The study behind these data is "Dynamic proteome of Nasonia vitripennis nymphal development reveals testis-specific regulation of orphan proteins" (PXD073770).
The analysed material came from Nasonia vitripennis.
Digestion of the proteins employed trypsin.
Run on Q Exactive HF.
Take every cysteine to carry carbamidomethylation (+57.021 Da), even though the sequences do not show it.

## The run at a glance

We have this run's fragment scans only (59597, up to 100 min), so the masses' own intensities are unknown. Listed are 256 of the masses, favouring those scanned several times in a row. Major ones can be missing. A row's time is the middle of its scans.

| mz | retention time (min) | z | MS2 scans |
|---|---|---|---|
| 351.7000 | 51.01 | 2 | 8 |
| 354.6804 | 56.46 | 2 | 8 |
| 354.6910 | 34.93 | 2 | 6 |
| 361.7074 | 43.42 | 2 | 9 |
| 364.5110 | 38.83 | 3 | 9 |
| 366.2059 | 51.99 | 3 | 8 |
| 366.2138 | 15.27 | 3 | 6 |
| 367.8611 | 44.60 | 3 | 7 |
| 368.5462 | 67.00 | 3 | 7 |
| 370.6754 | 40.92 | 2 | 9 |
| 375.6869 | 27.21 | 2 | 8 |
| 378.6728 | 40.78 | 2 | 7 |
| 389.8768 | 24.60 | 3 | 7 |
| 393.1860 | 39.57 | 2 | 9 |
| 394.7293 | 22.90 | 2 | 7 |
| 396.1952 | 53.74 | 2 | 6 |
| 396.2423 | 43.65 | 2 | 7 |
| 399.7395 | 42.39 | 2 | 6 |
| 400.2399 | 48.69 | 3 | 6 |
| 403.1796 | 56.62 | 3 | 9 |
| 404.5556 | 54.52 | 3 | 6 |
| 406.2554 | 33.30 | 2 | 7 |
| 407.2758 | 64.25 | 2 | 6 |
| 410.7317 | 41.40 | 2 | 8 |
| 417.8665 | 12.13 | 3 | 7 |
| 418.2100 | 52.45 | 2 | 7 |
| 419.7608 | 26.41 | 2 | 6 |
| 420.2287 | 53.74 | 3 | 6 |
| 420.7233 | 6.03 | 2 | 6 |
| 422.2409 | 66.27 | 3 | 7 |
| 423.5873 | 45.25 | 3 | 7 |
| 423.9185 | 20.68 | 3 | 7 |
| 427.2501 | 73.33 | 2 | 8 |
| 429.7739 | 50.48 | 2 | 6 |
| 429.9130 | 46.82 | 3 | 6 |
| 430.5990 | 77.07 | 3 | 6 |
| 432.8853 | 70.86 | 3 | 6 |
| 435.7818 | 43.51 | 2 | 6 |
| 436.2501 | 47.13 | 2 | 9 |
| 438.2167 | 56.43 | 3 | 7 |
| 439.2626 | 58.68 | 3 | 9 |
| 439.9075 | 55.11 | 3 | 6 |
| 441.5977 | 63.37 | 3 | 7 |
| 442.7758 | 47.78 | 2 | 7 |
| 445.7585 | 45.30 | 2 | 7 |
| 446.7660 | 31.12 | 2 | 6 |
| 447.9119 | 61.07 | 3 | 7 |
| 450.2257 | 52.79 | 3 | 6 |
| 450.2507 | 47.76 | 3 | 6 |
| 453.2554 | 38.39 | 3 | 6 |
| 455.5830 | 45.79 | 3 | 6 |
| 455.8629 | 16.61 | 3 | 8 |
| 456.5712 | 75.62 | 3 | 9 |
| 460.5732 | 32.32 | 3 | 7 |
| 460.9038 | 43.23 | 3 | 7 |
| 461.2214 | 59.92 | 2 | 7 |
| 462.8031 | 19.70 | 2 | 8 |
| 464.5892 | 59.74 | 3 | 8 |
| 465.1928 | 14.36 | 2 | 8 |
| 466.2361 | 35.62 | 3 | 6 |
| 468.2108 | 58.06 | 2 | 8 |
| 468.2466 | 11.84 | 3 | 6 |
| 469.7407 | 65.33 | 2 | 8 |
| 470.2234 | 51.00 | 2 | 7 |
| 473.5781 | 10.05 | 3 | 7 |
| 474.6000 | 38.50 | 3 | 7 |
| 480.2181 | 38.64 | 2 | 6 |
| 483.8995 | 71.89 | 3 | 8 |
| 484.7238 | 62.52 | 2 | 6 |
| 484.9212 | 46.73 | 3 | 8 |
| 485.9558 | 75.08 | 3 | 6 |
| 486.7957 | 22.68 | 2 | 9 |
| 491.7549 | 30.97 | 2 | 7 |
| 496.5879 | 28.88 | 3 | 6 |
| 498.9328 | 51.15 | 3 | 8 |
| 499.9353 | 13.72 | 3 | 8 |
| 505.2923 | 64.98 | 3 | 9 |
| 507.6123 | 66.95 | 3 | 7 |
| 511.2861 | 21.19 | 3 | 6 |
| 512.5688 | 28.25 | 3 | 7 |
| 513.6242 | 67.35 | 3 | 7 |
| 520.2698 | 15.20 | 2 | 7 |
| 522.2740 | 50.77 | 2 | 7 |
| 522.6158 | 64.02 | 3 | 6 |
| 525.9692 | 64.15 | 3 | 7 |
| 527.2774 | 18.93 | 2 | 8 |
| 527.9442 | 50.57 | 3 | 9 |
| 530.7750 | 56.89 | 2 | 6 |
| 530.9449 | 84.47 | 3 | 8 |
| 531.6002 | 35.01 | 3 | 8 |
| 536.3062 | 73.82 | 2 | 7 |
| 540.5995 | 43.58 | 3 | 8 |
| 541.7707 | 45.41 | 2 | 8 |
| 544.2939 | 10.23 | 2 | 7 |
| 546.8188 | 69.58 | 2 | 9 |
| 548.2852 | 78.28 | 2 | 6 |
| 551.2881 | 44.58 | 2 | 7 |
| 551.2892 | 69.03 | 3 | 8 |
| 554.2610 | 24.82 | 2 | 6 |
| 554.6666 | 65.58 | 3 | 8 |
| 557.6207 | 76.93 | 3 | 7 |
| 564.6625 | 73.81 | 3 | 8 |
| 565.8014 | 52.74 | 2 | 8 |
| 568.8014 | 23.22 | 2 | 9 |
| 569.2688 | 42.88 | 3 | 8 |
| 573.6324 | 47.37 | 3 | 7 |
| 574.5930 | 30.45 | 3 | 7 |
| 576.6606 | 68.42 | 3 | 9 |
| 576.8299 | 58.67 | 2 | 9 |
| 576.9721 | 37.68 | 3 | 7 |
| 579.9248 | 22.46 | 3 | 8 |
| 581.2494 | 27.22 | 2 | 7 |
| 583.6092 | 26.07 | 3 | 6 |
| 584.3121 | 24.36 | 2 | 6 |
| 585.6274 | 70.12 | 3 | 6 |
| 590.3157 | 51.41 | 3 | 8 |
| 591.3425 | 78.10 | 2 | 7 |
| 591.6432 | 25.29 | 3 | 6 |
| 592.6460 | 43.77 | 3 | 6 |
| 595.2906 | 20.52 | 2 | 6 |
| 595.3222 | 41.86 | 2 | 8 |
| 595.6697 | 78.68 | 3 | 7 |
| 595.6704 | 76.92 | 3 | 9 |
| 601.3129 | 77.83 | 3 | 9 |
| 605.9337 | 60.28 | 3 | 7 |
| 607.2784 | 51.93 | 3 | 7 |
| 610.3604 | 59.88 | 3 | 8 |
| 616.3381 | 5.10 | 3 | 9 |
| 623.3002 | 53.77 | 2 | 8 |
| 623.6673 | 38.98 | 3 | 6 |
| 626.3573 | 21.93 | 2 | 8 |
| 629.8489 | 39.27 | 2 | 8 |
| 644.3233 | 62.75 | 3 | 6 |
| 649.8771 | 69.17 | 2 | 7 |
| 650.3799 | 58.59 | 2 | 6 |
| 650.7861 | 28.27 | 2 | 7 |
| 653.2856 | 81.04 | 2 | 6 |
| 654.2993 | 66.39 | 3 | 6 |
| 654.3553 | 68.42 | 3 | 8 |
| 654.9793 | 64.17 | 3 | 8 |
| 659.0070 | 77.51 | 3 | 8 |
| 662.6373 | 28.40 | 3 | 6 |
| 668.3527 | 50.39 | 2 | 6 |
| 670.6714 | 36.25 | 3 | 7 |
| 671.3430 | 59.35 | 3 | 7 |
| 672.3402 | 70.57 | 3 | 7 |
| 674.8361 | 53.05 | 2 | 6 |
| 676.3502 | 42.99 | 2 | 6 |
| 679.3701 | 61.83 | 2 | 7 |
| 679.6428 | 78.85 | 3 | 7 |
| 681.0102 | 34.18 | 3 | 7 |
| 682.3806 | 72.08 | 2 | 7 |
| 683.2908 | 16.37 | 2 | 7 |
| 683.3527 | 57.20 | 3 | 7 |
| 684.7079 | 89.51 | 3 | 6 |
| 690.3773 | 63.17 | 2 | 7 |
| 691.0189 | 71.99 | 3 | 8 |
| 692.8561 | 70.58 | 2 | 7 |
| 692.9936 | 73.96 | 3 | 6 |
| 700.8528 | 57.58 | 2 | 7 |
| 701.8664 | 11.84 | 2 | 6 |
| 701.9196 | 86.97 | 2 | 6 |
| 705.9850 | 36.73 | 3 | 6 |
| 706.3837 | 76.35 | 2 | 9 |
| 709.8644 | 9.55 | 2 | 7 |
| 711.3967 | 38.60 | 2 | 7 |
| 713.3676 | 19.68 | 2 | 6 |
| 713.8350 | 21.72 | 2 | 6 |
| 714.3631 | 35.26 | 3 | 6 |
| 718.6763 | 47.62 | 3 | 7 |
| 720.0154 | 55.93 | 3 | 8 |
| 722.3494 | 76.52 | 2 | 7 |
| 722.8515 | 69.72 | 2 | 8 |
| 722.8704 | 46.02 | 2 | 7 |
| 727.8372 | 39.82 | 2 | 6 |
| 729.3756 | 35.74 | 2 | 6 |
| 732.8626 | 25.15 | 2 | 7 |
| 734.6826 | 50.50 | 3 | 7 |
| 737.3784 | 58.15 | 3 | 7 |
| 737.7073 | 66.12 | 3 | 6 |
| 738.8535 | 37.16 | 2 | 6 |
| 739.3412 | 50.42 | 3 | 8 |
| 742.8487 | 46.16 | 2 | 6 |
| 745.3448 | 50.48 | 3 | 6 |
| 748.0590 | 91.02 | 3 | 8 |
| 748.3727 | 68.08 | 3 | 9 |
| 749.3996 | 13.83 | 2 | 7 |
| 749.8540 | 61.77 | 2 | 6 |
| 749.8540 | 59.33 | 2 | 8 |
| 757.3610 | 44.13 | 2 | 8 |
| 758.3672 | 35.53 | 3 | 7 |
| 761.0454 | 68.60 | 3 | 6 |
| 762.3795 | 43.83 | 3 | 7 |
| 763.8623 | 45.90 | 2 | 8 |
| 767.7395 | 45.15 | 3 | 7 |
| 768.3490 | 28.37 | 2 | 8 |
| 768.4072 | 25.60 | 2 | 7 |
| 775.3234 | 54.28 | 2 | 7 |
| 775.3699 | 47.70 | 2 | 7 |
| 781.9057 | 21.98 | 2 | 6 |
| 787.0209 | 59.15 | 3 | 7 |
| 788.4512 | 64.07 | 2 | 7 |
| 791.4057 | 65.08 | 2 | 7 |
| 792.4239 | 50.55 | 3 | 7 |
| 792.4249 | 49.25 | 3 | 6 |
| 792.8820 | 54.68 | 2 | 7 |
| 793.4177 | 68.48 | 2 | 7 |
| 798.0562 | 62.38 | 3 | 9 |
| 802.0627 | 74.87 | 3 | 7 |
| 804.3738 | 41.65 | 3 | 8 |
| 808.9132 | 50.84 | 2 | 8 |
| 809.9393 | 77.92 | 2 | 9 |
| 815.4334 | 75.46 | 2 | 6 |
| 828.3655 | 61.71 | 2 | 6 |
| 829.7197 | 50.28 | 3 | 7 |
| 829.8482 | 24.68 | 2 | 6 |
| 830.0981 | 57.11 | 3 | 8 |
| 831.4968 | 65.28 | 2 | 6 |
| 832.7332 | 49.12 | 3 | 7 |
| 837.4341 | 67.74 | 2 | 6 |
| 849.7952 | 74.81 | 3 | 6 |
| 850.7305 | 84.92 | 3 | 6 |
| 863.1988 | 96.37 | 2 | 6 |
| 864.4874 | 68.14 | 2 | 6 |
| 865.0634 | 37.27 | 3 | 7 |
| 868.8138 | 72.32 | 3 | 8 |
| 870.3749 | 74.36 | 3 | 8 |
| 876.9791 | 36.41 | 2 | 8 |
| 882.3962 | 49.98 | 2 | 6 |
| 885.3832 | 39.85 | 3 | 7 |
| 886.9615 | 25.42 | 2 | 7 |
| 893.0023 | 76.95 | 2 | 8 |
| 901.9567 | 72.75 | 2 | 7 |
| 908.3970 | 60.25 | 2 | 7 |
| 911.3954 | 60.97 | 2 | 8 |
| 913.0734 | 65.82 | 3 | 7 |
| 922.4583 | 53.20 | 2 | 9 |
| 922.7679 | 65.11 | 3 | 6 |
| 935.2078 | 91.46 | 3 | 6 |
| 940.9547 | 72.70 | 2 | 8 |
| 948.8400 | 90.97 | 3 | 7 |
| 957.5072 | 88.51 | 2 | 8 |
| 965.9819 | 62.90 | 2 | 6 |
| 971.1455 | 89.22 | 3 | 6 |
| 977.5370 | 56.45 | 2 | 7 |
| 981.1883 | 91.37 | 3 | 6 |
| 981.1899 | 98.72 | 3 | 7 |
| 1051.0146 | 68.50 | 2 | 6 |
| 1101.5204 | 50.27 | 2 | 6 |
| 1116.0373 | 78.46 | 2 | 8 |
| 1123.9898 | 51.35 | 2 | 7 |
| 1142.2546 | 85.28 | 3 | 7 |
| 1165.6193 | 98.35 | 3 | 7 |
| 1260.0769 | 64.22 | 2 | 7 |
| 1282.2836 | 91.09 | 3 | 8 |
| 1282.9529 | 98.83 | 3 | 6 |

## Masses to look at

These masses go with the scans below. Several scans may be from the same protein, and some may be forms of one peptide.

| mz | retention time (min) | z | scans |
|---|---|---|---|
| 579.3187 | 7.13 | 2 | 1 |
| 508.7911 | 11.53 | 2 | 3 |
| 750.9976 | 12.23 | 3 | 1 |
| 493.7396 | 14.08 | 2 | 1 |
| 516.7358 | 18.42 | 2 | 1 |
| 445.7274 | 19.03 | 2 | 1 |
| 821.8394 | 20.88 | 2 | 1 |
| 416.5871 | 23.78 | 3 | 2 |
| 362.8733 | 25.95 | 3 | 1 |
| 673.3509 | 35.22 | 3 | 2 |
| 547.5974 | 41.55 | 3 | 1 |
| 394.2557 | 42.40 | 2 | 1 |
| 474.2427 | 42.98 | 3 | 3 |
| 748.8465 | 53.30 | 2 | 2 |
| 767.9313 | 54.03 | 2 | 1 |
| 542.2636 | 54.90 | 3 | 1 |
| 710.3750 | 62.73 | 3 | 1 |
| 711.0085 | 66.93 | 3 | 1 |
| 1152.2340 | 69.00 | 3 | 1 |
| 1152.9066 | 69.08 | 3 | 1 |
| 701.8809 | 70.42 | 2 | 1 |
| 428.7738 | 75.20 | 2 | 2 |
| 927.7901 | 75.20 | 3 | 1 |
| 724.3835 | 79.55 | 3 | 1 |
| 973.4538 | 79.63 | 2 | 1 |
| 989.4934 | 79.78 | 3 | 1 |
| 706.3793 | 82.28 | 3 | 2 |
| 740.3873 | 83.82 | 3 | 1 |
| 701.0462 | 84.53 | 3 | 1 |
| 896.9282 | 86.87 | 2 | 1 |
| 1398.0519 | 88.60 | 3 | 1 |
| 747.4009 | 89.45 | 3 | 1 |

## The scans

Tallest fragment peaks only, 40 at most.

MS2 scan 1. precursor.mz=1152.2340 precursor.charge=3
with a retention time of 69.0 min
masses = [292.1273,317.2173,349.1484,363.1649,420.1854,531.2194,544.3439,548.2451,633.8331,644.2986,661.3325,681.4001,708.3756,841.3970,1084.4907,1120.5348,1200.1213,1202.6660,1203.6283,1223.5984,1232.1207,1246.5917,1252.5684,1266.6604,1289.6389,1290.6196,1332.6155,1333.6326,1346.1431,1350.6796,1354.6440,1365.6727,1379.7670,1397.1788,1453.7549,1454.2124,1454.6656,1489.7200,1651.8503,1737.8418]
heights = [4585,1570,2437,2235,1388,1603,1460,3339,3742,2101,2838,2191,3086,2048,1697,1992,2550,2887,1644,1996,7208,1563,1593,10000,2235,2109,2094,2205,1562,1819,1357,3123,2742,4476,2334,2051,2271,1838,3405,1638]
Identified fragments: y3 = 317.2173, y5 = 544.3439, y6 = 681.4001, y11 = 1266.6604, y11++ = 633.8331, y12 = 1379.7670, y15 = 1737.8418, y22++ = 1232.1207, y23++ = 1289.6389, y25++ = 1397.1788, b3 = 349.1484, b5 = 548.2451, b6 = 661.3325, b14 = 1489.7200, y11-CH4SO = 1202.6660, y22-CH4SO++ = 1200.1213, y22-NH3++ = 1223.5984, b5-NH3 = 531.2194, b6-NH3 = 644.2986, internal-QY = 292.1273, internal-YQA = 363.1649, internal-QYQ = 420.1854
What it could be:
1. GQYQALSQDPNSLSNLDQDLPNNM(ox)IHQVAVK with an M+1 precursor - 85%

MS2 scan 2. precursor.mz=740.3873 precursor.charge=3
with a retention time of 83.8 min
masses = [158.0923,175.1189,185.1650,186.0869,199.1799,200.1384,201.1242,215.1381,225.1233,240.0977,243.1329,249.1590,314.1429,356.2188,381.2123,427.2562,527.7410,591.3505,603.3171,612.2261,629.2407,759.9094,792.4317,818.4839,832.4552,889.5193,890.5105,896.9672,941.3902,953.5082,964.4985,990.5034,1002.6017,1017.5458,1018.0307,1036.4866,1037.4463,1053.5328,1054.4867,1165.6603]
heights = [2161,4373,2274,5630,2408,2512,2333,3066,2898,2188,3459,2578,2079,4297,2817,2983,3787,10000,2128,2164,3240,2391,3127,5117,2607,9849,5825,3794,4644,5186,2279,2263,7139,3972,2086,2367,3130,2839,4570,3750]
Identified fragments: y3 = 381.2123, y5 = 591.3505, y7 = 818.4839, y8 = 889.5193, y9 = 1002.6017, y10 = 1165.6603, b5 = 629.2407, b8 = 941.3902, b9 = 1054.4867, b2-NH3 = 240.0977, b5-NH3 = 612.2261, b9-H2O = 1036.4866, b9-NH3 = 1037.4463, internal-AN-CO = 158.0923, internal-AN = 186.0869, internal-LS = 201.1242
What it could be:
1. QQEQDPTNLYIANLPLSFK - 90%

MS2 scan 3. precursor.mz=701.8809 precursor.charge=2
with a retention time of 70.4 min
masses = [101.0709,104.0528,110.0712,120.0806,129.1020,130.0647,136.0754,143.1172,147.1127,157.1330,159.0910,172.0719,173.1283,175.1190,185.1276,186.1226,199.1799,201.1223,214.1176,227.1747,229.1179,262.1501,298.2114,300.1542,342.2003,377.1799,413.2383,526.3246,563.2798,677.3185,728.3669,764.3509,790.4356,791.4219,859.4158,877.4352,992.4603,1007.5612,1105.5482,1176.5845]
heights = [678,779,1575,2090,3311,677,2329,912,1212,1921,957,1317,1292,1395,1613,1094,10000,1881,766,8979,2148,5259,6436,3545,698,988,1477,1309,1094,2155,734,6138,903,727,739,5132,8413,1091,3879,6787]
Identified fragments: y1 = 175.1190, y2 = 262.1501, y3 = 377.1799, y5 = 563.2798, y6 = 677.3185, y7 = 764.3509, y8 = 877.4352, y9 = 992.4603, y10 = 1105.5482, y11 = 1176.5845, b2 = 227.1747, b3 = 298.2114, b5 = 526.3246, y8-H2O = 859.4158, a2 = 199.1799, internal-LA-CO = 157.1330, internal-LS-CO = 173.1283, internal-LA = 185.1276, internal-LS = 201.1223, internal-LD = 229.1179, internal-ALD = 300.1542, internal-LDL = 342.2003, internal-LALD = 413.2383
What it could be:
1. LLALDLSNSVDSR - 99%

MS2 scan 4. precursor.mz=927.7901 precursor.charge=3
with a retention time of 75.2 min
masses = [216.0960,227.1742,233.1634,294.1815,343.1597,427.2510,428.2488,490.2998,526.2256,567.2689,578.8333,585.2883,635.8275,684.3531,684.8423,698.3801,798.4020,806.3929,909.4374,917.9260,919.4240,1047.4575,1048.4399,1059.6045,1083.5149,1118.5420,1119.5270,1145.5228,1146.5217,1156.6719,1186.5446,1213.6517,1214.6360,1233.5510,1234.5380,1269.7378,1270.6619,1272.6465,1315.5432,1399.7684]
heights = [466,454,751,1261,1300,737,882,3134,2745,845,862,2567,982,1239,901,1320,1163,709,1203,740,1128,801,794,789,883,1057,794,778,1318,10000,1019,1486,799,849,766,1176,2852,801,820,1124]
Identified fragments: y11 = 1213.6517, y12 = 1270.6619, y12++ = 635.8275, b10 = 1119.5270, b11 = 1234.5380, b21++ = 1146.5217
What it could be:
1. EAM(ox)HFLSSLSN(deam)YIGPDGLEVNDVKK with an M+1 precursor - 45%
2. EAM(ox)HFLSSLSNYIGPDGLEVNDVKK with an M+2 precursor - 15%

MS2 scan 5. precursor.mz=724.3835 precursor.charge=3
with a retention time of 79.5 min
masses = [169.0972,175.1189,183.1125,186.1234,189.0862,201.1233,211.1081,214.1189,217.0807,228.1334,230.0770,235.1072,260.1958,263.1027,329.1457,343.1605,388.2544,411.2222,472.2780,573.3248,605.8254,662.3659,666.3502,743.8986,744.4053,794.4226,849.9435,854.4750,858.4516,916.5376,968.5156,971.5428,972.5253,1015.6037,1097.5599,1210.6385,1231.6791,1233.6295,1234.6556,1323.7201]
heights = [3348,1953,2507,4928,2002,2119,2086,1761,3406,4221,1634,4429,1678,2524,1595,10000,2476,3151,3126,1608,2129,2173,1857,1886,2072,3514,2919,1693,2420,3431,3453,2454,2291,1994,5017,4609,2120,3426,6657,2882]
Identified fragments: y2 = 260.1958, y4 = 388.2544, y8 = 854.4750, y9 = 968.5156, y10 = 1097.5599, y11 = 1210.6385, y11++ = 605.8254, y12 = 1323.7201, y12++ = 662.3659, y13++ = 743.8986, y14++ = 794.4226, y15++ = 858.4516, b2 = 228.1334, b3 = 343.1605, y15-NH3++ = 849.9435, b2-NH3 = 211.1081, internal-ND = 230.0770, y13++ M+1 = 744.4053
What it could be:
1. LNDLQTYLLENSHEIGALK - 99%

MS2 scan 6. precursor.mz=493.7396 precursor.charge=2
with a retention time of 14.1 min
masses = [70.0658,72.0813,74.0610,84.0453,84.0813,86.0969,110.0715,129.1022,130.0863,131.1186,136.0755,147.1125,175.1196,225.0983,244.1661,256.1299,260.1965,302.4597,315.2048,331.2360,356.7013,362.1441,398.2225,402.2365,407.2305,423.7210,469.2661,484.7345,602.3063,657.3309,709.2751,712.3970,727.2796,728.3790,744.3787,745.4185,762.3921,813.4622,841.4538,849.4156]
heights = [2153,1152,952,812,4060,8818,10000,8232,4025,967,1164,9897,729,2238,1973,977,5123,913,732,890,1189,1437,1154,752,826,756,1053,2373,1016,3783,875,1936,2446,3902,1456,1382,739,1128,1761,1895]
Identified fragments: y1 = 147.1125, y2 = 260.1965, y6 = 762.3921, y7 = 849.4156, b2 = 225.0983, b6 = 727.2796, y1-H2O = 129.1022, y1-NH3 = 130.0863, y6-H2O = 744.3787, b6-H2O = 709.2751, p-H2O++ = 484.7345, Imm-K-NH3 = 84.0813, Imm-L/I = 86.0969, Imm-H = 110.0715
What it could be:
1. HSLNCDIK - 99%

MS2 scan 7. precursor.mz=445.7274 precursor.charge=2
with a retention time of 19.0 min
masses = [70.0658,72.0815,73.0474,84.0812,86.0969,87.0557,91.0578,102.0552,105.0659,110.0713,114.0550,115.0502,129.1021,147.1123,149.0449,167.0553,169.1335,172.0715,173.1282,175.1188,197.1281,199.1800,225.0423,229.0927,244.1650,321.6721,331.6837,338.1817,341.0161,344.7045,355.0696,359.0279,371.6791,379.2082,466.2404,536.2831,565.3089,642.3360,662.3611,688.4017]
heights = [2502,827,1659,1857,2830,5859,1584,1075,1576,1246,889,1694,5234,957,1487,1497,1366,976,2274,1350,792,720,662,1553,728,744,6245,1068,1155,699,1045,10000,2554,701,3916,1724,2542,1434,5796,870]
Identified fragments: y1 = 175.1188, y2 = 338.1817, y3 = 466.2404, y4 = 565.3089, y5 = 662.3611, y5++ = 331.6837, b2 = 115.0502, b3 = 229.0927, a2 = 87.0557, Imm-P = 70.0658, Imm-V = 72.0815
What it could be:
1. GGNPVQYR - 99%

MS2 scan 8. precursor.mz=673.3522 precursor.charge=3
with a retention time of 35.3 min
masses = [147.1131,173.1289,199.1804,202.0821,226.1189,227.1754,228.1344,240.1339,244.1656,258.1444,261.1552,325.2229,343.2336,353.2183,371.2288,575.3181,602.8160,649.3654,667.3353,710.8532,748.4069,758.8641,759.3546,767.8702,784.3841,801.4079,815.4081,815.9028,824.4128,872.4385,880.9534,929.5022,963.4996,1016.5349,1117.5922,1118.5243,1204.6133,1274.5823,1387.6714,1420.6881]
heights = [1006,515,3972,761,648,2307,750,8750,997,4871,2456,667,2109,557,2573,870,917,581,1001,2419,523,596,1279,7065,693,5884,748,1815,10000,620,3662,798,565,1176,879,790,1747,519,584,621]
Identified fragments: y1 = 147.1131, y2 = 261.1552, y5 = 575.3181, y7 = 801.4079, y8 = 929.5022, y9 = 1016.5349, y10 = 1117.5922, y11 = 1204.6133, y11++ = 602.8160, y12++ = 667.3353, y13 = 1420.6881, y13++ = 710.8532, y14++ = 767.8702, y15++ = 824.4128, y16++ = 880.9534, b3 = 258.1444, b4 = 371.2288, y7-NH3 = 784.3841, y14-H2O++ = 758.8641, y14-NH3++ = 759.3546, y15-H2O++ = 815.4081, y15-NH3++ = 815.9028, y16-NH3++ = 872.4385, b3-H2O = 240.1339, b4-H2O = 353.2183, a4 = 343.2336, internal-LI-CO = 199.1804, internal-NS = 202.0821, internal-LI = 227.1754, internal-IN = 228.1344
What it could be:
1. GSLIINSESTSKPESNINK - 99%

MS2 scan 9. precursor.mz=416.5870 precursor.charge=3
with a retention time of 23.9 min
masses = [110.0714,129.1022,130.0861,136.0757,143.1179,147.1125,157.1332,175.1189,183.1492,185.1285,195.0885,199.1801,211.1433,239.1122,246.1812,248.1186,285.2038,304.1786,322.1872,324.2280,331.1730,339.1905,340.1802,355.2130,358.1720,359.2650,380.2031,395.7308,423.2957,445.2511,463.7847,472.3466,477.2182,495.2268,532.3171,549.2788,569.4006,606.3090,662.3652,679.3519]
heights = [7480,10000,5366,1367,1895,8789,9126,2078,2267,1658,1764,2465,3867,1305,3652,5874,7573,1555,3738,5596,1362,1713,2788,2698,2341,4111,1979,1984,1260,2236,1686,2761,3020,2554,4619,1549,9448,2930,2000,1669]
Identified fragments: y1 = 147.1125, y2 = 246.1812, y3 = 359.2650, y4 = 472.3466, y5 = 569.4006, y5++ = 285.2038, y9++ = 463.7847, y10++ = 532.3171, y10+++ = 355.2130, b2 = 185.1285, b3 = 322.1872, b7 = 679.3519, b7++ = 340.1802, b9++ = 445.2511, y1-H2O = 129.1022, y1-NH3 = 130.0861, b3-H2O = 304.1786, b7-H2O++ = 331.1730, a2 = 157.1332, internal-PL-CO = 183.1492, internal-HG = 195.0885, internal-PL = 211.1433, internal-PLL = 324.2280, internal-GGKD = 358.1720, internal-HGGK = 380.2031, internal-PLLV = 423.2957, Imm-H = 110.0714
What it could be:
1. ALHGGKDPLLVK - 99%

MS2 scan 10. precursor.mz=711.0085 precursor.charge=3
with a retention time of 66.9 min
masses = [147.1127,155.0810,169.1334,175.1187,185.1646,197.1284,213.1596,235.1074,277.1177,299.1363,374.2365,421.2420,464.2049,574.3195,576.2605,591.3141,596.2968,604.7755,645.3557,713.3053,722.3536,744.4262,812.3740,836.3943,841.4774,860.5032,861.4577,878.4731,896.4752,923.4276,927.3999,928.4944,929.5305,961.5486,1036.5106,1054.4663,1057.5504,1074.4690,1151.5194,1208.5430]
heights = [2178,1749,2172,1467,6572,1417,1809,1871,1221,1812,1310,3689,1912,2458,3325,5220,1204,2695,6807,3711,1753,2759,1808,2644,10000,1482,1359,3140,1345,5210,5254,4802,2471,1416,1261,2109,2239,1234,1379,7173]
Identified fragments: y1 = 147.1127, y4 = 374.2365, y6 = 574.3195, y7 = 645.3557, y8 = 744.4262, y9 = 841.4774, y9++ = 421.2420, y11 = 1057.5504, b6 = 713.3053, b7 = 812.3740, b8 = 927.3999, b8++ = 464.2049, b9 = 1074.4690, internal-PV-CO = 169.1334, internal-PV = 197.1284, internal-FE = 277.1177
What it could be:
1. CKGYGFVDFESPVAAEGAVK - 99%
Likely co-fragmented peptide: VIGPMSNMPEFAK [z=2] - b2 = 213.1596, y5 = 591.3141, y6 = 722.3536, y7 = 836.3943, y8 = 923.4276, y9 = 1054.4663, y10 = 1151.5194, y11 = 1208.5430

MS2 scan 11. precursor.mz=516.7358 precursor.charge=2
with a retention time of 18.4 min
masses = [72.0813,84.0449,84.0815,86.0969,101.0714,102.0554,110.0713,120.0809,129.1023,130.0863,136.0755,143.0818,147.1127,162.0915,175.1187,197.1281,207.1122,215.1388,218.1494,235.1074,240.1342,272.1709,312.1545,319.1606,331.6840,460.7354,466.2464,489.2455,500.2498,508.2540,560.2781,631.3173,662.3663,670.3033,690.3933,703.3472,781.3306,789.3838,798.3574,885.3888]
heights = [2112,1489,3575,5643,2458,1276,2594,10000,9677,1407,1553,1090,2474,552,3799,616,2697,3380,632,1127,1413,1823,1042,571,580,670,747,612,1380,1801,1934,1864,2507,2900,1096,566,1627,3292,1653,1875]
Identified fragments: y1 = 147.1127, y3 = 319.1606, y6 = 670.3033, y7 = 798.3574, y8 = 885.3888, b2 = 235.1074, y1-H2O = 129.1023, y1-NH3 = 130.0863, y7-NH3 = 781.3306, a2 = 207.1122, Imm-Q-NH3 = 84.0449, Imm-K-NH3 = 84.0815, Imm-Q = 101.0714, Imm-F = 120.0809, Imm-Y = 136.0755
What it could be:
1. FSQSTYGDK - 99%

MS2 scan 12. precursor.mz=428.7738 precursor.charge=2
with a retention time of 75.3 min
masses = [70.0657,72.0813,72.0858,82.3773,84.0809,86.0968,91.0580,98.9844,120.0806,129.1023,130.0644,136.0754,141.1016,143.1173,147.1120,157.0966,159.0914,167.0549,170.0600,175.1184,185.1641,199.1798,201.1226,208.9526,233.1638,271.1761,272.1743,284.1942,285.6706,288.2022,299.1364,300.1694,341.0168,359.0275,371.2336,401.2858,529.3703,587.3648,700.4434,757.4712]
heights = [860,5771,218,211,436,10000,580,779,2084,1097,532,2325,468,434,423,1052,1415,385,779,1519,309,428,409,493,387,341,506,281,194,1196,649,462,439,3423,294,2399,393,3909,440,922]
Identified fragments: y1 = 175.1184, y2 = 288.2022, y3 = 401.2858, y4 = 587.3648, y5 = 700.4434, y6 = 757.4712, b2 = 157.0966, y2-NH3 = 271.1761, y4-NH3++ = 285.6706, a2 = 129.1023, internal-IW-CO = 272.1743, internal-IW = 300.1694, Imm-V = 72.0813, Imm-L/I = 86.0968, Imm-W = 159.0914
What it could be:
1. VGIWLIR - 99%

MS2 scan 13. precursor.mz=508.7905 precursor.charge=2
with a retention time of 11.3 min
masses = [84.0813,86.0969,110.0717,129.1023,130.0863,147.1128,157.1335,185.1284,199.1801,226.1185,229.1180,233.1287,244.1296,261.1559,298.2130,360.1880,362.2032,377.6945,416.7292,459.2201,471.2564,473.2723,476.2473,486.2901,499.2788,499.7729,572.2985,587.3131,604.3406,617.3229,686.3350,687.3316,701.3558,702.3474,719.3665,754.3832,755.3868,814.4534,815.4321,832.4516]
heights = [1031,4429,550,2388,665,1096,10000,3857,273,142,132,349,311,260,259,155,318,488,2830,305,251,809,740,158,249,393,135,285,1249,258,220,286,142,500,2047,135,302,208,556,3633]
Identified fragments: y1 = 147.1128, y2 = 261.1559, y3 = 362.2032, y4 = 476.2473, y5 = 604.3406, y6 = 719.3665, y6++ = 360.1880, y7 = 832.4516, y7++ = 416.7292, y8++ = 473.2723, b2 = 185.1284, b3 = 298.2130, y1-H2O = 129.1023, y1-NH3 = 130.0863, y2-NH3 = 244.1296, y4-NH3 = 459.2201, y5-NH3 = 587.3131, y6-H2O = 701.3558, y6-NH3 = 702.3474, y7-NH3 = 815.4321, a2 = 157.1335, internal-LD = 229.1180, internal-LDKN = 471.2564, Imm-K-NH3 = 84.0813, Imm-L/I = 86.0969
What it could be:
1. AILDKNTNK - 99%

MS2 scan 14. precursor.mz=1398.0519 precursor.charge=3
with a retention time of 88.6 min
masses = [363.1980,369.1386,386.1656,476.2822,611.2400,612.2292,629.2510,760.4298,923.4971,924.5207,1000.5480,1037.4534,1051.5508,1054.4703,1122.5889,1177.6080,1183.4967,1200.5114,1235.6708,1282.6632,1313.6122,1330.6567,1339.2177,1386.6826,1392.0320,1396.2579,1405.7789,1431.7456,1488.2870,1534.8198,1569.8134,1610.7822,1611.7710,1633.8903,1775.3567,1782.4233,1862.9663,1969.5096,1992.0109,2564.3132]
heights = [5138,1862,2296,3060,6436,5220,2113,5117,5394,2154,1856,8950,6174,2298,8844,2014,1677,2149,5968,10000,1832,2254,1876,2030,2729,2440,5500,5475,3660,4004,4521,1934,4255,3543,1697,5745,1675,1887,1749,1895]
Against scan 2, the neutral mass is about 1972.99 Da heavier. Shared peaks include that scan's b5 and b9. Moved by the same mass: scan 2's y5 to 2564.3132 (y23 here).
Identified fragments: y3 = 363.1980, y4 = 476.2822, y7 = 760.4298, y8 = 923.4971, y9 = 1051.5508, y10 = 1122.5889, y11 = 1235.6708, y13 = 1405.7789, y14 = 1534.8198, y15 = 1633.8903, y17 = 1862.9663, y18 = 1992.0109, y21++ = 1177.6080, y23 = 2564.3132, y23++ = 1282.6632, y24++ = 1339.2177, y25++ = 1396.2579, y26++ = 1431.7456, y27++ = 1488.2870, y28++ = 1569.8134, y32++ = 1782.4233, b3 = 386.1656, b5 = 629.2510, b9 = 1054.4703, b3-NH3 = 369.1386, b5-H2O = 611.2400, b5-NH3 = 612.2292, b9-NH3 = 1037.4534, b10-NH3 = 1200.5114, b11-NH3 = 1313.6122, b14-H2O = 1610.7822, b14-NH3 = 1611.7710, p-H2O+++ = 1392.0320
What it could be:
1. QQEQDPTNLYIANLPLSFKENDVEGLLAQYGQVISTR - 99%

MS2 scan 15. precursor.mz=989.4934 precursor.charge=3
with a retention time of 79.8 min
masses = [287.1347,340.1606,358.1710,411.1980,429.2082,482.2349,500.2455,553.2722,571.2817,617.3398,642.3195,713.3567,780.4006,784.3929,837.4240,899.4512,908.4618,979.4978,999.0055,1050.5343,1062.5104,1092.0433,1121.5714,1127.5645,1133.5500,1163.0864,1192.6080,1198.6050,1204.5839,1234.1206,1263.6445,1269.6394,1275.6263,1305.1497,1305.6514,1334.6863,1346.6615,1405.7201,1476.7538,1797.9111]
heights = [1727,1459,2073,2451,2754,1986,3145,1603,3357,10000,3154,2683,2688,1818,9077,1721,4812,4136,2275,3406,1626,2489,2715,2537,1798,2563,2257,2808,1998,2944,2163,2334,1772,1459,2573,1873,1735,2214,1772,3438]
Identified fragments: y5 = 617.3398, y6 = 780.4006, y7 = 837.4240, y8 = 908.4618, y9 = 979.4978, y10 = 1050.5343, y11 = 1121.5714, y12 = 1192.6080, y13 = 1263.6445, y14 = 1334.6863, y15 = 1405.7201, y16 = 1476.7538, y19 = 1797.9111, y19++ = 899.4512, y22++ = 999.0055, y23++ = 1092.0433, y24++ = 1127.5645, y25++ = 1163.0864, y26++ = 1198.6050, y27++ = 1234.1206, y28++ = 1269.6394, y29++ = 1305.1497, b4 = 287.1347, b5 = 358.1710, b6 = 429.2082, b7 = 500.2455, b8 = 571.2817, b9 = 642.3195, b10 = 713.3567, b11 = 784.3929, b5-H2O = 340.1606, b6-H2O = 411.1980, b7-H2O = 482.2349, b8-H2O = 553.2722, y29++ M+1 = 1305.6514
What it could be:
1. ASGAAAAAAAAWGAAPSHAAAAAAAAAGYPPFTR - 99%

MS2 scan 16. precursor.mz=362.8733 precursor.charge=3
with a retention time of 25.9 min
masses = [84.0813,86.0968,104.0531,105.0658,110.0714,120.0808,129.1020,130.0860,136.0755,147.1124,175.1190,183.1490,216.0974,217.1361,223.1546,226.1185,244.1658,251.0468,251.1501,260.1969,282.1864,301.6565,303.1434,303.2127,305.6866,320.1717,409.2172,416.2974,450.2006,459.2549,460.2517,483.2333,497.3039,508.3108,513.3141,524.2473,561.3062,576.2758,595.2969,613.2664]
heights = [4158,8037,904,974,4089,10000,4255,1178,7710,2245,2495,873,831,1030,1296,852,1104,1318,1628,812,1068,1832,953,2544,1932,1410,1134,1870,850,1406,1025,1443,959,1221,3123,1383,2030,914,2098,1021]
Identified fragments: y1 = 175.1190, y2 = 303.2127, y3 = 416.2974, y4++ = 282.1864, b2 = 251.1501, b4 = 409.2172, b5 = 524.2473, a2 = 223.1546, Imm-K-NH3 = 84.0813, Imm-L/I = 86.0968, Imm-H = 110.0714, Imm-F = 120.0808
What it could be:
1. HLASDFIKR - 99%

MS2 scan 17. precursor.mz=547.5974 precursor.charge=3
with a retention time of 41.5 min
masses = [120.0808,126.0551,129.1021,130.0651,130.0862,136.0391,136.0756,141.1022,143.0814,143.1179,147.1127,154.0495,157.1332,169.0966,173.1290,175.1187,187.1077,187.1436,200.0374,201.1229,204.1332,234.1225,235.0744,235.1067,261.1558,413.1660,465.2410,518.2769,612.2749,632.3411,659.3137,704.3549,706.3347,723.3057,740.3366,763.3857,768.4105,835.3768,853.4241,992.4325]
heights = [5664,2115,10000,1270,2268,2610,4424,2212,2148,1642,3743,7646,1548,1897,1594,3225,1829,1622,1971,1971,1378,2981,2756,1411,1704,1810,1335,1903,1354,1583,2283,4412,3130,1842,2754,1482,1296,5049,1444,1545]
Identified fragments: y1 = 147.1127, y2 = 204.1332, y4 = 465.2410, y5 = 612.2749, y6 = 740.3366, y7 = 853.4241, y1-H2O = 129.1021, y1-NH3 = 130.0862, y2-NH3 = 187.1077, y6-NH3 = 723.3057, Imm-F = 120.0808
What it could be:
1. EKCEQIIQM(ox)FNGK - 99%

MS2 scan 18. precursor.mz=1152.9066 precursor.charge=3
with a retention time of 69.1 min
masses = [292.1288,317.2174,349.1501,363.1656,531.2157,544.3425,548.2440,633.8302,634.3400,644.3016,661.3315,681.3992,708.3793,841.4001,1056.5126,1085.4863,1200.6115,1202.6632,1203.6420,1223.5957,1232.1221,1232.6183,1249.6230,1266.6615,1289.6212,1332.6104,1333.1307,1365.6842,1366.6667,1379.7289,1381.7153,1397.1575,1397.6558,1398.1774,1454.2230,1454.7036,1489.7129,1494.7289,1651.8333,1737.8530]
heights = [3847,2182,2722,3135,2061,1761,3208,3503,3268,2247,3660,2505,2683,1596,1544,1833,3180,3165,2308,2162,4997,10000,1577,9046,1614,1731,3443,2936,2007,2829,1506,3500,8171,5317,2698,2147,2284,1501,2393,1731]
Identified fragments: y3 = 317.2174, y5 = 544.3425, y6 = 681.3992, y11 = 1266.6615, y11++ = 633.8302, y12 = 1379.7289, y15 = 1737.8530, y22++ = 1232.1221, y23++ = 1289.6212, y25++ = 1397.1575, b3 = 349.1501, b5 = 548.2440, b6 = 661.3315, b14 = 1489.7129, y11-CH4SO = 1202.6632, y11-NH3 = 1249.6230, y22-NH3++ = 1223.5957, b5-NH3 = 531.2157, b6-NH3 = 644.3016, internal-QY = 292.1288, internal-YQA = 363.1656, y22++ M+1 = 1232.6183, y25++ M+1 = 1397.6558
What it could be:
1. GQYQALSQDPNSLSNLDQDLPNNM(ox)IHQVAVK with an M+3 precursor - 70%
2. GQYQALSQ(deam)DPNSLSNLDQDLPNNM(ox)IHQVAVK with an M+2 precursor - 10%
3. GQYQALSQDPN(deam)SLSNLDQDLPNNM(ox)IHQVAVK with an M+2 precursor - 5%

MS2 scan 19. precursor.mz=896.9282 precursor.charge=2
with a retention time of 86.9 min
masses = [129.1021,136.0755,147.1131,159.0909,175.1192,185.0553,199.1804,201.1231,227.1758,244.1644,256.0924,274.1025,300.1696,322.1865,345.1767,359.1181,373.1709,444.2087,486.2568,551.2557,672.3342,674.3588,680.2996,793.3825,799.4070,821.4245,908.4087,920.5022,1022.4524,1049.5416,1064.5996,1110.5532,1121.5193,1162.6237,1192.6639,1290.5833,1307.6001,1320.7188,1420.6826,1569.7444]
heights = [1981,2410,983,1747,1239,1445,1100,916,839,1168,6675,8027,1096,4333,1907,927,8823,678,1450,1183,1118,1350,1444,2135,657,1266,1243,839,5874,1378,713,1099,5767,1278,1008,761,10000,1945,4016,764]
Identified fragments: y1 = 175.1192, y2 = 322.1865, y4 = 551.2557, y5 = 680.2996, y6 = 793.3825, y7 = 908.4087, y8 = 1022.4524, y9 = 1121.5193, y10 = 1307.6001, y11 = 1420.6826, b3 = 274.1025, b4 = 373.1709, b5 = 486.2568, b6 = 672.3342, y10-NH3 = 1290.5833, b2-H2O = 185.0553, b3-H2O = 256.0924, a4 = 345.1767, internal-IW = 300.1696, internal-END = 359.1181, Imm-W = 159.0909
What it could be:
1. DSAVIWVNDIENDFR - 99%

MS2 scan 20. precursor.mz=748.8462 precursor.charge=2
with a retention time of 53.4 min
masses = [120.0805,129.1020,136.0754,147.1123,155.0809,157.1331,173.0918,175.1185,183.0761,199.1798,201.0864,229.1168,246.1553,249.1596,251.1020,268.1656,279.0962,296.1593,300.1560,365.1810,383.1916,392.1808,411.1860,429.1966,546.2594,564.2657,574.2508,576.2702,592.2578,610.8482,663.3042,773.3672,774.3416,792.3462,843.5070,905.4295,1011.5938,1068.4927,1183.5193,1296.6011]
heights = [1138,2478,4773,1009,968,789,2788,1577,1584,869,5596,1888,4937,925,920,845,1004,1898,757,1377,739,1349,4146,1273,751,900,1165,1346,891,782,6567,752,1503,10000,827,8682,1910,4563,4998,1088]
Identified fragments: y1 = 175.1185, y2 = 246.1553, y5 = 576.2702, y6 = 663.3042, y7 = 792.3462, y8 = 905.4295, y9 = 1068.4927, y10 = 1183.5193, y11 = 1296.6011, b2 = 201.0864, b4 = 429.1966, b5 = 592.2578, y7-H2O = 774.3416, b2-H2O = 183.0761, b3-H2O = 296.1593, b4-H2O = 411.1860, b5-H2O = 574.2508, a2 = 173.0918, a5 = 564.2657, internal-LD = 229.1168, internal-DY-CO = 251.1020, internal-DY = 279.0962, internal-ALD = 300.1560, internal-LDY = 392.1808, Imm-Y = 136.0754
What it could be:
1. EALDYLESNTDAR - 99%

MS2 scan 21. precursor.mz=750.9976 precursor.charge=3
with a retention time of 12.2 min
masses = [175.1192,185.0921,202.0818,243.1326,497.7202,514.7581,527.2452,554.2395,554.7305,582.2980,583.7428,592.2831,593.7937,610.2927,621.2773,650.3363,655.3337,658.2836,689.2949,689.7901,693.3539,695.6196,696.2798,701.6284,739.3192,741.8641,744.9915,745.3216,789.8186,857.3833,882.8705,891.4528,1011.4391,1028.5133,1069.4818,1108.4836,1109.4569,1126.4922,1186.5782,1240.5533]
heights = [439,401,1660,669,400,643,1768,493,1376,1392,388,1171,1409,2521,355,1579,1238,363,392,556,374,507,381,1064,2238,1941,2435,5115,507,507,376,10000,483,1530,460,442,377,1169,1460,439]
Identified fragments: y4 = 527.2452, y5 = 655.3337, y7 = 857.3833, y9 = 1069.4818, y10 = 1126.4922, y11 = 1240.5533, y12++ = 689.2949, y15++ = 882.8705, b6 = 745.3216, b8 = 1011.4391, y2-H2O = 243.1326, y10-H2O = 1108.4836, y10-NH3 = 1109.4569, b9-H2O++ = 554.2395, b9-NH3++ = 554.7305, b14-H2O++ = 789.8186, p-H2O+++ = 744.9915, y12++ M+1 = 689.7901
What it could be:
1. QTEKEEEHNGPDSDKHEEL - 99%

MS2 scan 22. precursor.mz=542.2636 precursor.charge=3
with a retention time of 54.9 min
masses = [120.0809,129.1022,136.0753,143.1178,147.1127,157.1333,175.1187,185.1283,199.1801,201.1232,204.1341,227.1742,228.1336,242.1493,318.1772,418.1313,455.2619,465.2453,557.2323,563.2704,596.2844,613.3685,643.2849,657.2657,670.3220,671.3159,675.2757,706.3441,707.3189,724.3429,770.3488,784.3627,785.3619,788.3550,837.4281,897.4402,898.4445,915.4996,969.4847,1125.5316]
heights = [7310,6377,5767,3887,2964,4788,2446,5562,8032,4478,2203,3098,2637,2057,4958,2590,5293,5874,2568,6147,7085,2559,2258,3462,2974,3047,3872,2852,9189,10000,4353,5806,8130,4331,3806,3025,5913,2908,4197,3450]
Compared with scan 17, this peptide measures about 16.00 Da lighter. The peaks in common include scan 17's y1, y2 and y4. Moved by the same mass: that scan's y5 to 596.2844, y6 to 724.3429, y7 to 837.4281.
Identified fragments: y1 = 147.1127, y2 = 204.1341, y3 = 318.1772, y4 = 465.2453, y5 = 596.2844, y6 = 724.3429, y7 = 837.4281, b5 = 675.2757, b6 = 788.3550, y1-H2O = 129.1022, y6-NH3 = 707.3189, b5-H2O = 657.2657, b6-H2O = 770.3488, Imm-F = 120.0809
What it could be:
1. EKCEQIIQMFNGK - 99%

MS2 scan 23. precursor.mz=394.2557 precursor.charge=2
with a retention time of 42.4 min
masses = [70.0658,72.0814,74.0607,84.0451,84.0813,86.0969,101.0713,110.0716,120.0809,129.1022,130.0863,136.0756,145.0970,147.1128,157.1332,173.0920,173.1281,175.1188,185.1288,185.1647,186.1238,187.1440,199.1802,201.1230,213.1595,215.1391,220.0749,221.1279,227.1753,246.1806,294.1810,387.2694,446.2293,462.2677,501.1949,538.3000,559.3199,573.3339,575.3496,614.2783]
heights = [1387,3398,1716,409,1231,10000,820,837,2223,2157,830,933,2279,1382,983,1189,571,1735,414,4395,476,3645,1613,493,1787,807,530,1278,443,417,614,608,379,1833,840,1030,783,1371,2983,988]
Identified fragments: y1 = 175.1188, y4 = 462.2677, y5 = 575.3496, b2 = 213.1595, a2 = 185.1647, internal-IS-CO = 173.1281, internal-LI-CO = 199.1802, internal-IS = 201.1230, internal-LI = 227.1753, Imm-V = 72.0814, Imm-L/I = 86.0969
What it could be:
1. VLISSLR - 85%

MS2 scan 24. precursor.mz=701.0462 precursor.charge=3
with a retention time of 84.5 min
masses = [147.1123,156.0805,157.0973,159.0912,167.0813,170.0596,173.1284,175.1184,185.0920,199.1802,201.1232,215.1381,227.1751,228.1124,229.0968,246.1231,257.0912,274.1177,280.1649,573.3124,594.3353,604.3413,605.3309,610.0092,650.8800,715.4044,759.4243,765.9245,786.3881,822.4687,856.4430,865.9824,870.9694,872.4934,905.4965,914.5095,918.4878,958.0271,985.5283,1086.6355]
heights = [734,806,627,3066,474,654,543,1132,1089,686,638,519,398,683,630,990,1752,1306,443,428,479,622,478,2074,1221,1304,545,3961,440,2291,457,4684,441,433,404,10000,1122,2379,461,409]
Identified fragments: y1 = 175.1184, y5 = 573.3124, y8 = 918.4878, y10++ = 594.3353, y11++ = 650.8800, y12++ = 715.4044, y13++ = 765.9245, y14++ = 822.4687, y15++ = 865.9824, y16++ = 914.5095, y16+++ = 610.0092, y17++ = 958.0271, b2 = 274.1177, y16-H2O++ = 905.4965, a2 = 246.1231, internal-SP-CO = 157.0973, internal-SP-H2O = 167.0813, internal-SL-CO = 173.1284, internal-SP = 185.0920, internal-LL-CO = 199.1802, internal-SL = 201.1232, internal-LT = 215.1381, internal-LL = 227.1751, Imm-W = 159.0912
What it could be:
1. WSPSLTELLRPTFPGMLR - 99%

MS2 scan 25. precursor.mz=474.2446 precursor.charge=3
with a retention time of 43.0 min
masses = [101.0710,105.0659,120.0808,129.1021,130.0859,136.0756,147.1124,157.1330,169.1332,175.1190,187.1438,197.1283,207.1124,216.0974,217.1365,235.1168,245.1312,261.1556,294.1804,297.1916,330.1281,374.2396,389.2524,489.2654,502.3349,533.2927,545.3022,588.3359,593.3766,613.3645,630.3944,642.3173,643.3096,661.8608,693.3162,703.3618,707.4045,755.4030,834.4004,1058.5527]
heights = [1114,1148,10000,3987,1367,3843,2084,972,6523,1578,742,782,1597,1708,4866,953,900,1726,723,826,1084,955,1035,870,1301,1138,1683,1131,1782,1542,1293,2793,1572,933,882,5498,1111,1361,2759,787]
Relative to scan 11, this peptide measures about 388.25 Da heavier. Recurring here: scan 11's y1. Moved by the same mass: scan 11's y3 to 707.4045 (y6 here), y6 to 1058.5527 (y9 here).
Identified fragments: y1 = 147.1124, y2 = 294.1804, y6 = 707.4045, y9 = 1058.5527, y1-H2O = 129.1021, y1-NH3 = 130.0859, y3-H2O = 389.2524, a2 = 207.1124, Imm-Q = 101.0710, Imm-F = 120.0808, Imm-Y = 136.0756
What it could be:
1. FSQSTYGDKLFK - 90%

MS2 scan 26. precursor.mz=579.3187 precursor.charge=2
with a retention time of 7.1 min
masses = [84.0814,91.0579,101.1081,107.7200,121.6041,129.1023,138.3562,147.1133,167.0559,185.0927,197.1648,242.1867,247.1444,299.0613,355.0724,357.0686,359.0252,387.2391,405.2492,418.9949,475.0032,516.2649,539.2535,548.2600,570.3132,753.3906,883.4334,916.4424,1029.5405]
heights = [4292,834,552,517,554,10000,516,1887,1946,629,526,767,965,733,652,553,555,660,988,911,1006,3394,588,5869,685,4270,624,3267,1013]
Identified fragments: y1 = 147.1133, y6 = 753.3906, y8 = 1029.5405, b2 = 242.1867, b3 = 405.2492, b7 = 883.4334, y1-H2O = 129.1023, b3-H2O = 387.2391, a1 = 101.1081, p-H2O++ = 570.3132, Imm-K-NH3 = 84.0814
What it could be:
1. KLYPDEHKK - 99%

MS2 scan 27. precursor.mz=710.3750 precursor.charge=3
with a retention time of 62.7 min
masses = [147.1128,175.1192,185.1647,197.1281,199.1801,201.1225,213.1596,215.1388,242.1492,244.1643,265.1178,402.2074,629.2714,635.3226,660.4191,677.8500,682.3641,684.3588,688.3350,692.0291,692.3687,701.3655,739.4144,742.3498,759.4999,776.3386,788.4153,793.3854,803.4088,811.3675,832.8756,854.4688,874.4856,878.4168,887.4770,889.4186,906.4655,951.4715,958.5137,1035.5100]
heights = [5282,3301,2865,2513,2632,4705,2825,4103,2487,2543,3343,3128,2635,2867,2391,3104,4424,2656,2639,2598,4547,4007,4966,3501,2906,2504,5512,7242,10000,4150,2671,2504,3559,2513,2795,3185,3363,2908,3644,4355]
Identified fragments: none made
What it could be: unknown

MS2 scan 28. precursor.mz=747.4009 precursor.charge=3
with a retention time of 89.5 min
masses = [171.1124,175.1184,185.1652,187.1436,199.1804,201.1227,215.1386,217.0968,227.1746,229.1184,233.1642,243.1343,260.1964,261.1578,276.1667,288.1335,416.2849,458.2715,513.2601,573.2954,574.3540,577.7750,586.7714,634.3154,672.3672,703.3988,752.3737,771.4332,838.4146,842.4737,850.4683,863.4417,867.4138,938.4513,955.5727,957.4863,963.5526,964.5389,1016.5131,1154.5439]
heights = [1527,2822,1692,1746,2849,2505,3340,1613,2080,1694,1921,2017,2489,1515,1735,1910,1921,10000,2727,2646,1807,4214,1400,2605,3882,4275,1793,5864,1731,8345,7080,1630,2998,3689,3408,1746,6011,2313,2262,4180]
Identified fragments: y1 = 175.1184, y4 = 458.2715, y5 = 573.2954, y6 = 672.3672, y7 = 771.4332, y8 = 842.4737, y9 = 955.5727, b9 = 867.4138, b10 = 938.4513, b12-H2O = 1154.5439
What it could be:
1. IPAANADDVAFSLIAVVDPVSR - 90%

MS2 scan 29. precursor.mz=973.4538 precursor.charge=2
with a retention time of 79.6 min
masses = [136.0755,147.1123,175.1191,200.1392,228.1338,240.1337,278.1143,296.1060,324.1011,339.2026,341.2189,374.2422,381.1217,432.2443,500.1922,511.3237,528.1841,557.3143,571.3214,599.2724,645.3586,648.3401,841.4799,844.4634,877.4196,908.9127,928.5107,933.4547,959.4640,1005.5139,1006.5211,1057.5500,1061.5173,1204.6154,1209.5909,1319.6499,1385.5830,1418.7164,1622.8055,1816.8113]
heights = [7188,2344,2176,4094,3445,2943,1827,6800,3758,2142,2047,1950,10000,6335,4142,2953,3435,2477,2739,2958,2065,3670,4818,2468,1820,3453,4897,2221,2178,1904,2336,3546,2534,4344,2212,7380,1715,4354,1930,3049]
Identified fragments: y1 = 147.1123, y4 = 374.2422, y7 = 645.3586, y9 = 841.4799, y10 = 928.5107, y11 = 1057.5500, y12 = 1204.6154, y13 = 1319.6499, y14 = 1418.7164, y16 = 1622.8055, b2 = 324.1011, b3 = 381.1217, b4 = 528.1841, a2 = 296.1060, a4 = 500.1922, internal-GAV = 228.1338, internal-PVAA = 339.2026, Imm-Y = 136.0755
What it could be:
1. CYGFVDFESPVAAEGAVK - 99%

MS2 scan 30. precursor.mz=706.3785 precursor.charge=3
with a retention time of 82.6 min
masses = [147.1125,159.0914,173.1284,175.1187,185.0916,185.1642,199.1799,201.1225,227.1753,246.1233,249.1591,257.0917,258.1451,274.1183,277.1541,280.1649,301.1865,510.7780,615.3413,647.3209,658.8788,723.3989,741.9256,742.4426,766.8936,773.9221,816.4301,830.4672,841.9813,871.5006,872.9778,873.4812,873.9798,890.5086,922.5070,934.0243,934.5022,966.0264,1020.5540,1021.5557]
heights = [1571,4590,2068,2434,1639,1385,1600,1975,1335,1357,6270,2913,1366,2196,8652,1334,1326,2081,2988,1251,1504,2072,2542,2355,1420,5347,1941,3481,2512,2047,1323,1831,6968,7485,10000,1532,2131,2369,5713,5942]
Compared with scan 24, this peptide measures about 16.00 Da heavier. Recurring here: scan 24's b2 and y1. Moved by the same mass, divided by the ion's charge: that scan's y11++ to 658.8788, y12++ to 723.3989, y13++ to 773.9221, y14++ to 830.4672, y15++ to 873.9798.
Identified fragments: y1 = 175.1187, y11++ = 658.8788, y12++ = 723.3989, y13++ = 773.9221, y14++ = 830.4672, y15++ = 873.9798, y16++ = 922.5070, y16+++ = 615.3413, y17++ = 966.0264, b2 = 274.1183, y13-CH4SO++ = 741.9256, y15-CH4SO++ = 841.9813, y16-CH4SO++ = 890.5086, y17-CH4SO++ = 934.0243, a2 = 246.1233, Imm-W = 159.0914
What it could be:
1. WSPSLTELLRPTFPGM(ox)LR - 90%

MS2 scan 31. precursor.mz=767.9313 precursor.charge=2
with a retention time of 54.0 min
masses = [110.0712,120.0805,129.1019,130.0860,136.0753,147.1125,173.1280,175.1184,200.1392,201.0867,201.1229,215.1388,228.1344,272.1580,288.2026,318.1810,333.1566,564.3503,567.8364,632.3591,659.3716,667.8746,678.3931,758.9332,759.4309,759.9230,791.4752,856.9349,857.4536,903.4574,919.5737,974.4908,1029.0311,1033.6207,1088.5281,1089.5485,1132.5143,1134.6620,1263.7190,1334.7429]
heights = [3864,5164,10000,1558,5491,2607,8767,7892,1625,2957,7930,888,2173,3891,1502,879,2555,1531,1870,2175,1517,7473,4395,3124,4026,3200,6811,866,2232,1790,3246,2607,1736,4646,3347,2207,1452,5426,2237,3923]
Identified fragments: y1 = 175.1184, y2 = 288.2026, y4 = 564.3503, y5 = 678.3931, y6 = 791.4752, y7 = 919.5737, y8 = 1033.6207, y9 = 1134.6620, y9++ = 567.8364, y10 = 1263.7190, y10++ = 632.3591, y11 = 1334.7429, y11++ = 667.8746, b2 = 201.1229, b3 = 272.1580, a2 = 173.1280, p-H2O++ = 758.9332, internal-LN-CO = 200.1392, internal-AE = 201.0867, internal-LN = 228.1344, Imm-Y = 136.0753, p-H2O++ M+1 = 759.4309
What it could be:
1. SLAETNKLNYILR - 99%
Likely co-fragmented peptide: FANLNANEAAEITR [z=2] - b3 = 333.1566, y8 = 903.4574, y9 = 974.4908, y10 = 1088.5281

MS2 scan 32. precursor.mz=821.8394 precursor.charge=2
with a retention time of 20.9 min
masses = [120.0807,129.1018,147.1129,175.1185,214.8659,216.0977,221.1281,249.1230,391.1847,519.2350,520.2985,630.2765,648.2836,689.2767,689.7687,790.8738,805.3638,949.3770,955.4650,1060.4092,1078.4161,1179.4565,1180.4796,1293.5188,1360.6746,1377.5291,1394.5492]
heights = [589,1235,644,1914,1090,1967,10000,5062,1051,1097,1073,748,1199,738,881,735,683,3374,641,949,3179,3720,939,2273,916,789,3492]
Identified fragments: y1 = 147.1129, y3 = 391.1847, y4 = 519.2350, y5 = 648.2836, y8 = 949.3770, y9 = 1078.4161, y10 = 1179.4565, y11 = 1293.5188, y12 = 1394.5492, b2 = 249.1230, y1-H2O = 129.1018, y5-H2O = 630.2765, y9-H2O = 1060.4092, y12-NH3 = 1377.5291, y12-NH3++ = 689.2767, a2 = 221.1281, internal-TN = 216.0977, Imm-F = 120.0807
What it could be:
1. TFTNTEEGDEQDEK - 99%

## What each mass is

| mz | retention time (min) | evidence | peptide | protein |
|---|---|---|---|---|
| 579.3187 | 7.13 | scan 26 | KLYPDEHKK | UDP-glucose:glycoprotein glucosyltransferase (A0A7M7G925) |
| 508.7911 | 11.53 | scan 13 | AILDKNTNK | Protein alan shepard (A0A7M7Q1M2) |
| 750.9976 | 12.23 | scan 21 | QTEKEEEHNGPDSDKHEEL | UDP-glucose:glycoprotein glucosyltransferase (A0A7M7G925) |
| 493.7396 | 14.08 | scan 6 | HSLNCDIK | UDP-glucose:glycoprotein glucosyltransferase (A0A7M7G925) |
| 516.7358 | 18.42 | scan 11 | FSQSTYGDK | UDP-glucose:glycoprotein glucosyltransferase (A0A7M7G925) |
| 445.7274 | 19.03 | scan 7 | GGNPVQYR | Protein alan shepard (A0A7M7Q1M2) |
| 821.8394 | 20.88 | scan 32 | TFTNTEEGDEQDEK | UDP-glucose:glycoprotein glucosyltransferase (A0A7M7G925) |
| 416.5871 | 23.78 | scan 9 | ALHGGKDPLLVK | Protein alan shepard (A0A7M7Q1M2) |
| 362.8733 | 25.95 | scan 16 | HLASDFIKR | UDP-glucose:glycoprotein glucosyltransferase (A0A7M7G925) |
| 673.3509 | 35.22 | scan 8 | GSLIINSESTSKPESNINK | UDP-glucose:glycoprotein glucosyltransferase (A0A7M7G925) |
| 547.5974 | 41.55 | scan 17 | EKCEQIIQM(ox)FNGK | Protein alan shepard (A0A7M7Q1M2) |
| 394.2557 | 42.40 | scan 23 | VLISSLR | UDP-glucose:glycoprotein glucosyltransferase (A0A7M7G925) |
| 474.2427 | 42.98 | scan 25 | FSQSTYGDKLFK | UDP-glucose:glycoprotein glucosyltransferase (A0A7M7G925) |
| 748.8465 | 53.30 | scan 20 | EALDYLESNTDAR | UDP-glucose:glycoprotein glucosyltransferase (A0A7M7G925) |
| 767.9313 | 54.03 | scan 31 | SLAETNKLNYILR | UDP-glucose:glycoprotein glucosyltransferase (A0A7M7G925) |
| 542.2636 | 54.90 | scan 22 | EKCEQIIQMFNGK | Protein alan shepard (A0A7M7Q1M2) |
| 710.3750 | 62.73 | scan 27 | no label | - |
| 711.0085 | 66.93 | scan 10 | CKGYGFVDFESPVAAEGAVK | Protein alan shepard (A0A7M7Q1M2) |
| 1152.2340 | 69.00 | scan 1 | GQYQALSQDPNSLSNLDQDLPNNM(ox)IHQVAVK with an M+1 precursor | UDP-glucose:glycoprotein glucosyltransferase (A0A7M7G925) |
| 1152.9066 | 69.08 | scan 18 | GQYQALSQDPNSLSNLDQDLPNNM(ox)IHQVAVK with an M+3 precursor (uncertain) | UDP-glucose:glycoprotein glucosyltransferase (A0A7M7G925) |
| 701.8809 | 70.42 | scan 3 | LLALDLSNSVDSR | UDP-glucose:glycoprotein glucosyltransferase (A0A7M7G925) |
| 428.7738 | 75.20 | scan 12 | VGIWLIR | Protein alan shepard (A0A7M7Q1M2) |
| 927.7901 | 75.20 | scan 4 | EAM(ox)HFLSSLSN(deam)YIGPDGLEVNDVKK with an M+1 precursor (only a guess) | UDP-glucose:glycoprotein glucosyltransferase (A0A7M7G925), if the peptide is right |
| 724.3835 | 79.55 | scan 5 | LNDLQTYLLENSHEIGALK | UDP-glucose:glycoprotein glucosyltransferase (A0A7M7G925) |
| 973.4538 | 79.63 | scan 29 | CYGFVDFESPVAAEGAVK | a variant or close relative of Protein alan shepard (A0A7M7Q1M2) |
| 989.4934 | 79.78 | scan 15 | ASGAAAAAAAAWGAAPSHAAAAAAAAAGYPPFTR | Protein alan shepard (A0A7M7Q1M2) |
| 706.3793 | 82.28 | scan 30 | WSPSLTELLRPTFPGM(ox)LR | UDP-glucose:glycoprotein glucosyltransferase (A0A7M7G925) |
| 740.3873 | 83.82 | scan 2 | QQEQDPTNLYIANLPLSFK | Protein alan shepard (A0A7M7Q1M2) |
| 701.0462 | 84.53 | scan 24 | WSPSLTELLRPTFPGMLR | UDP-glucose:glycoprotein glucosyltransferase (A0A7M7G925) |
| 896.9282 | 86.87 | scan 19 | DSAVIWVNDIENDFR | UDP-glucose:glycoprotein glucosyltransferase (A0A7M7G925) |
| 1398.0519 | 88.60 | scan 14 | QQEQDPTNLYIANLPLSFKENDVEGLLAQYGQVISTR | Protein alan shepard (A0A7M7Q1M2) |
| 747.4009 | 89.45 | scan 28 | IPAANADDVAFSLIAVVDPVSR | UDP-glucose:glycoprotein glucosyltransferase (A0A7M7G925) |

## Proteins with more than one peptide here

- Scans 1, 3, 5, 6, 8, 11, 16, 18, 19, 20, 21, 23, 24, 25, 26, 28, 30, 31 and 32: 17 peptides of UDP-glucose:glycoprotein glucosyltransferase (A0A7M7G925). These scans cover residues 197-209, 271-298, 416-428, 436-450, 454-471, 597-605, 750-781, 881-892, 946-967, 981-988, 1163-1169, 1205-1218, 1399-1429 and 1496-1514 of its 1514 residues. Scan 4 may belong here too.
- Scans 2, 7, 9, 10, 12, 13, 14, 15, 17, 22 and 29: 10 peptides of Protein alan shepard (A0A7M7Q1M2) or of its close relatives.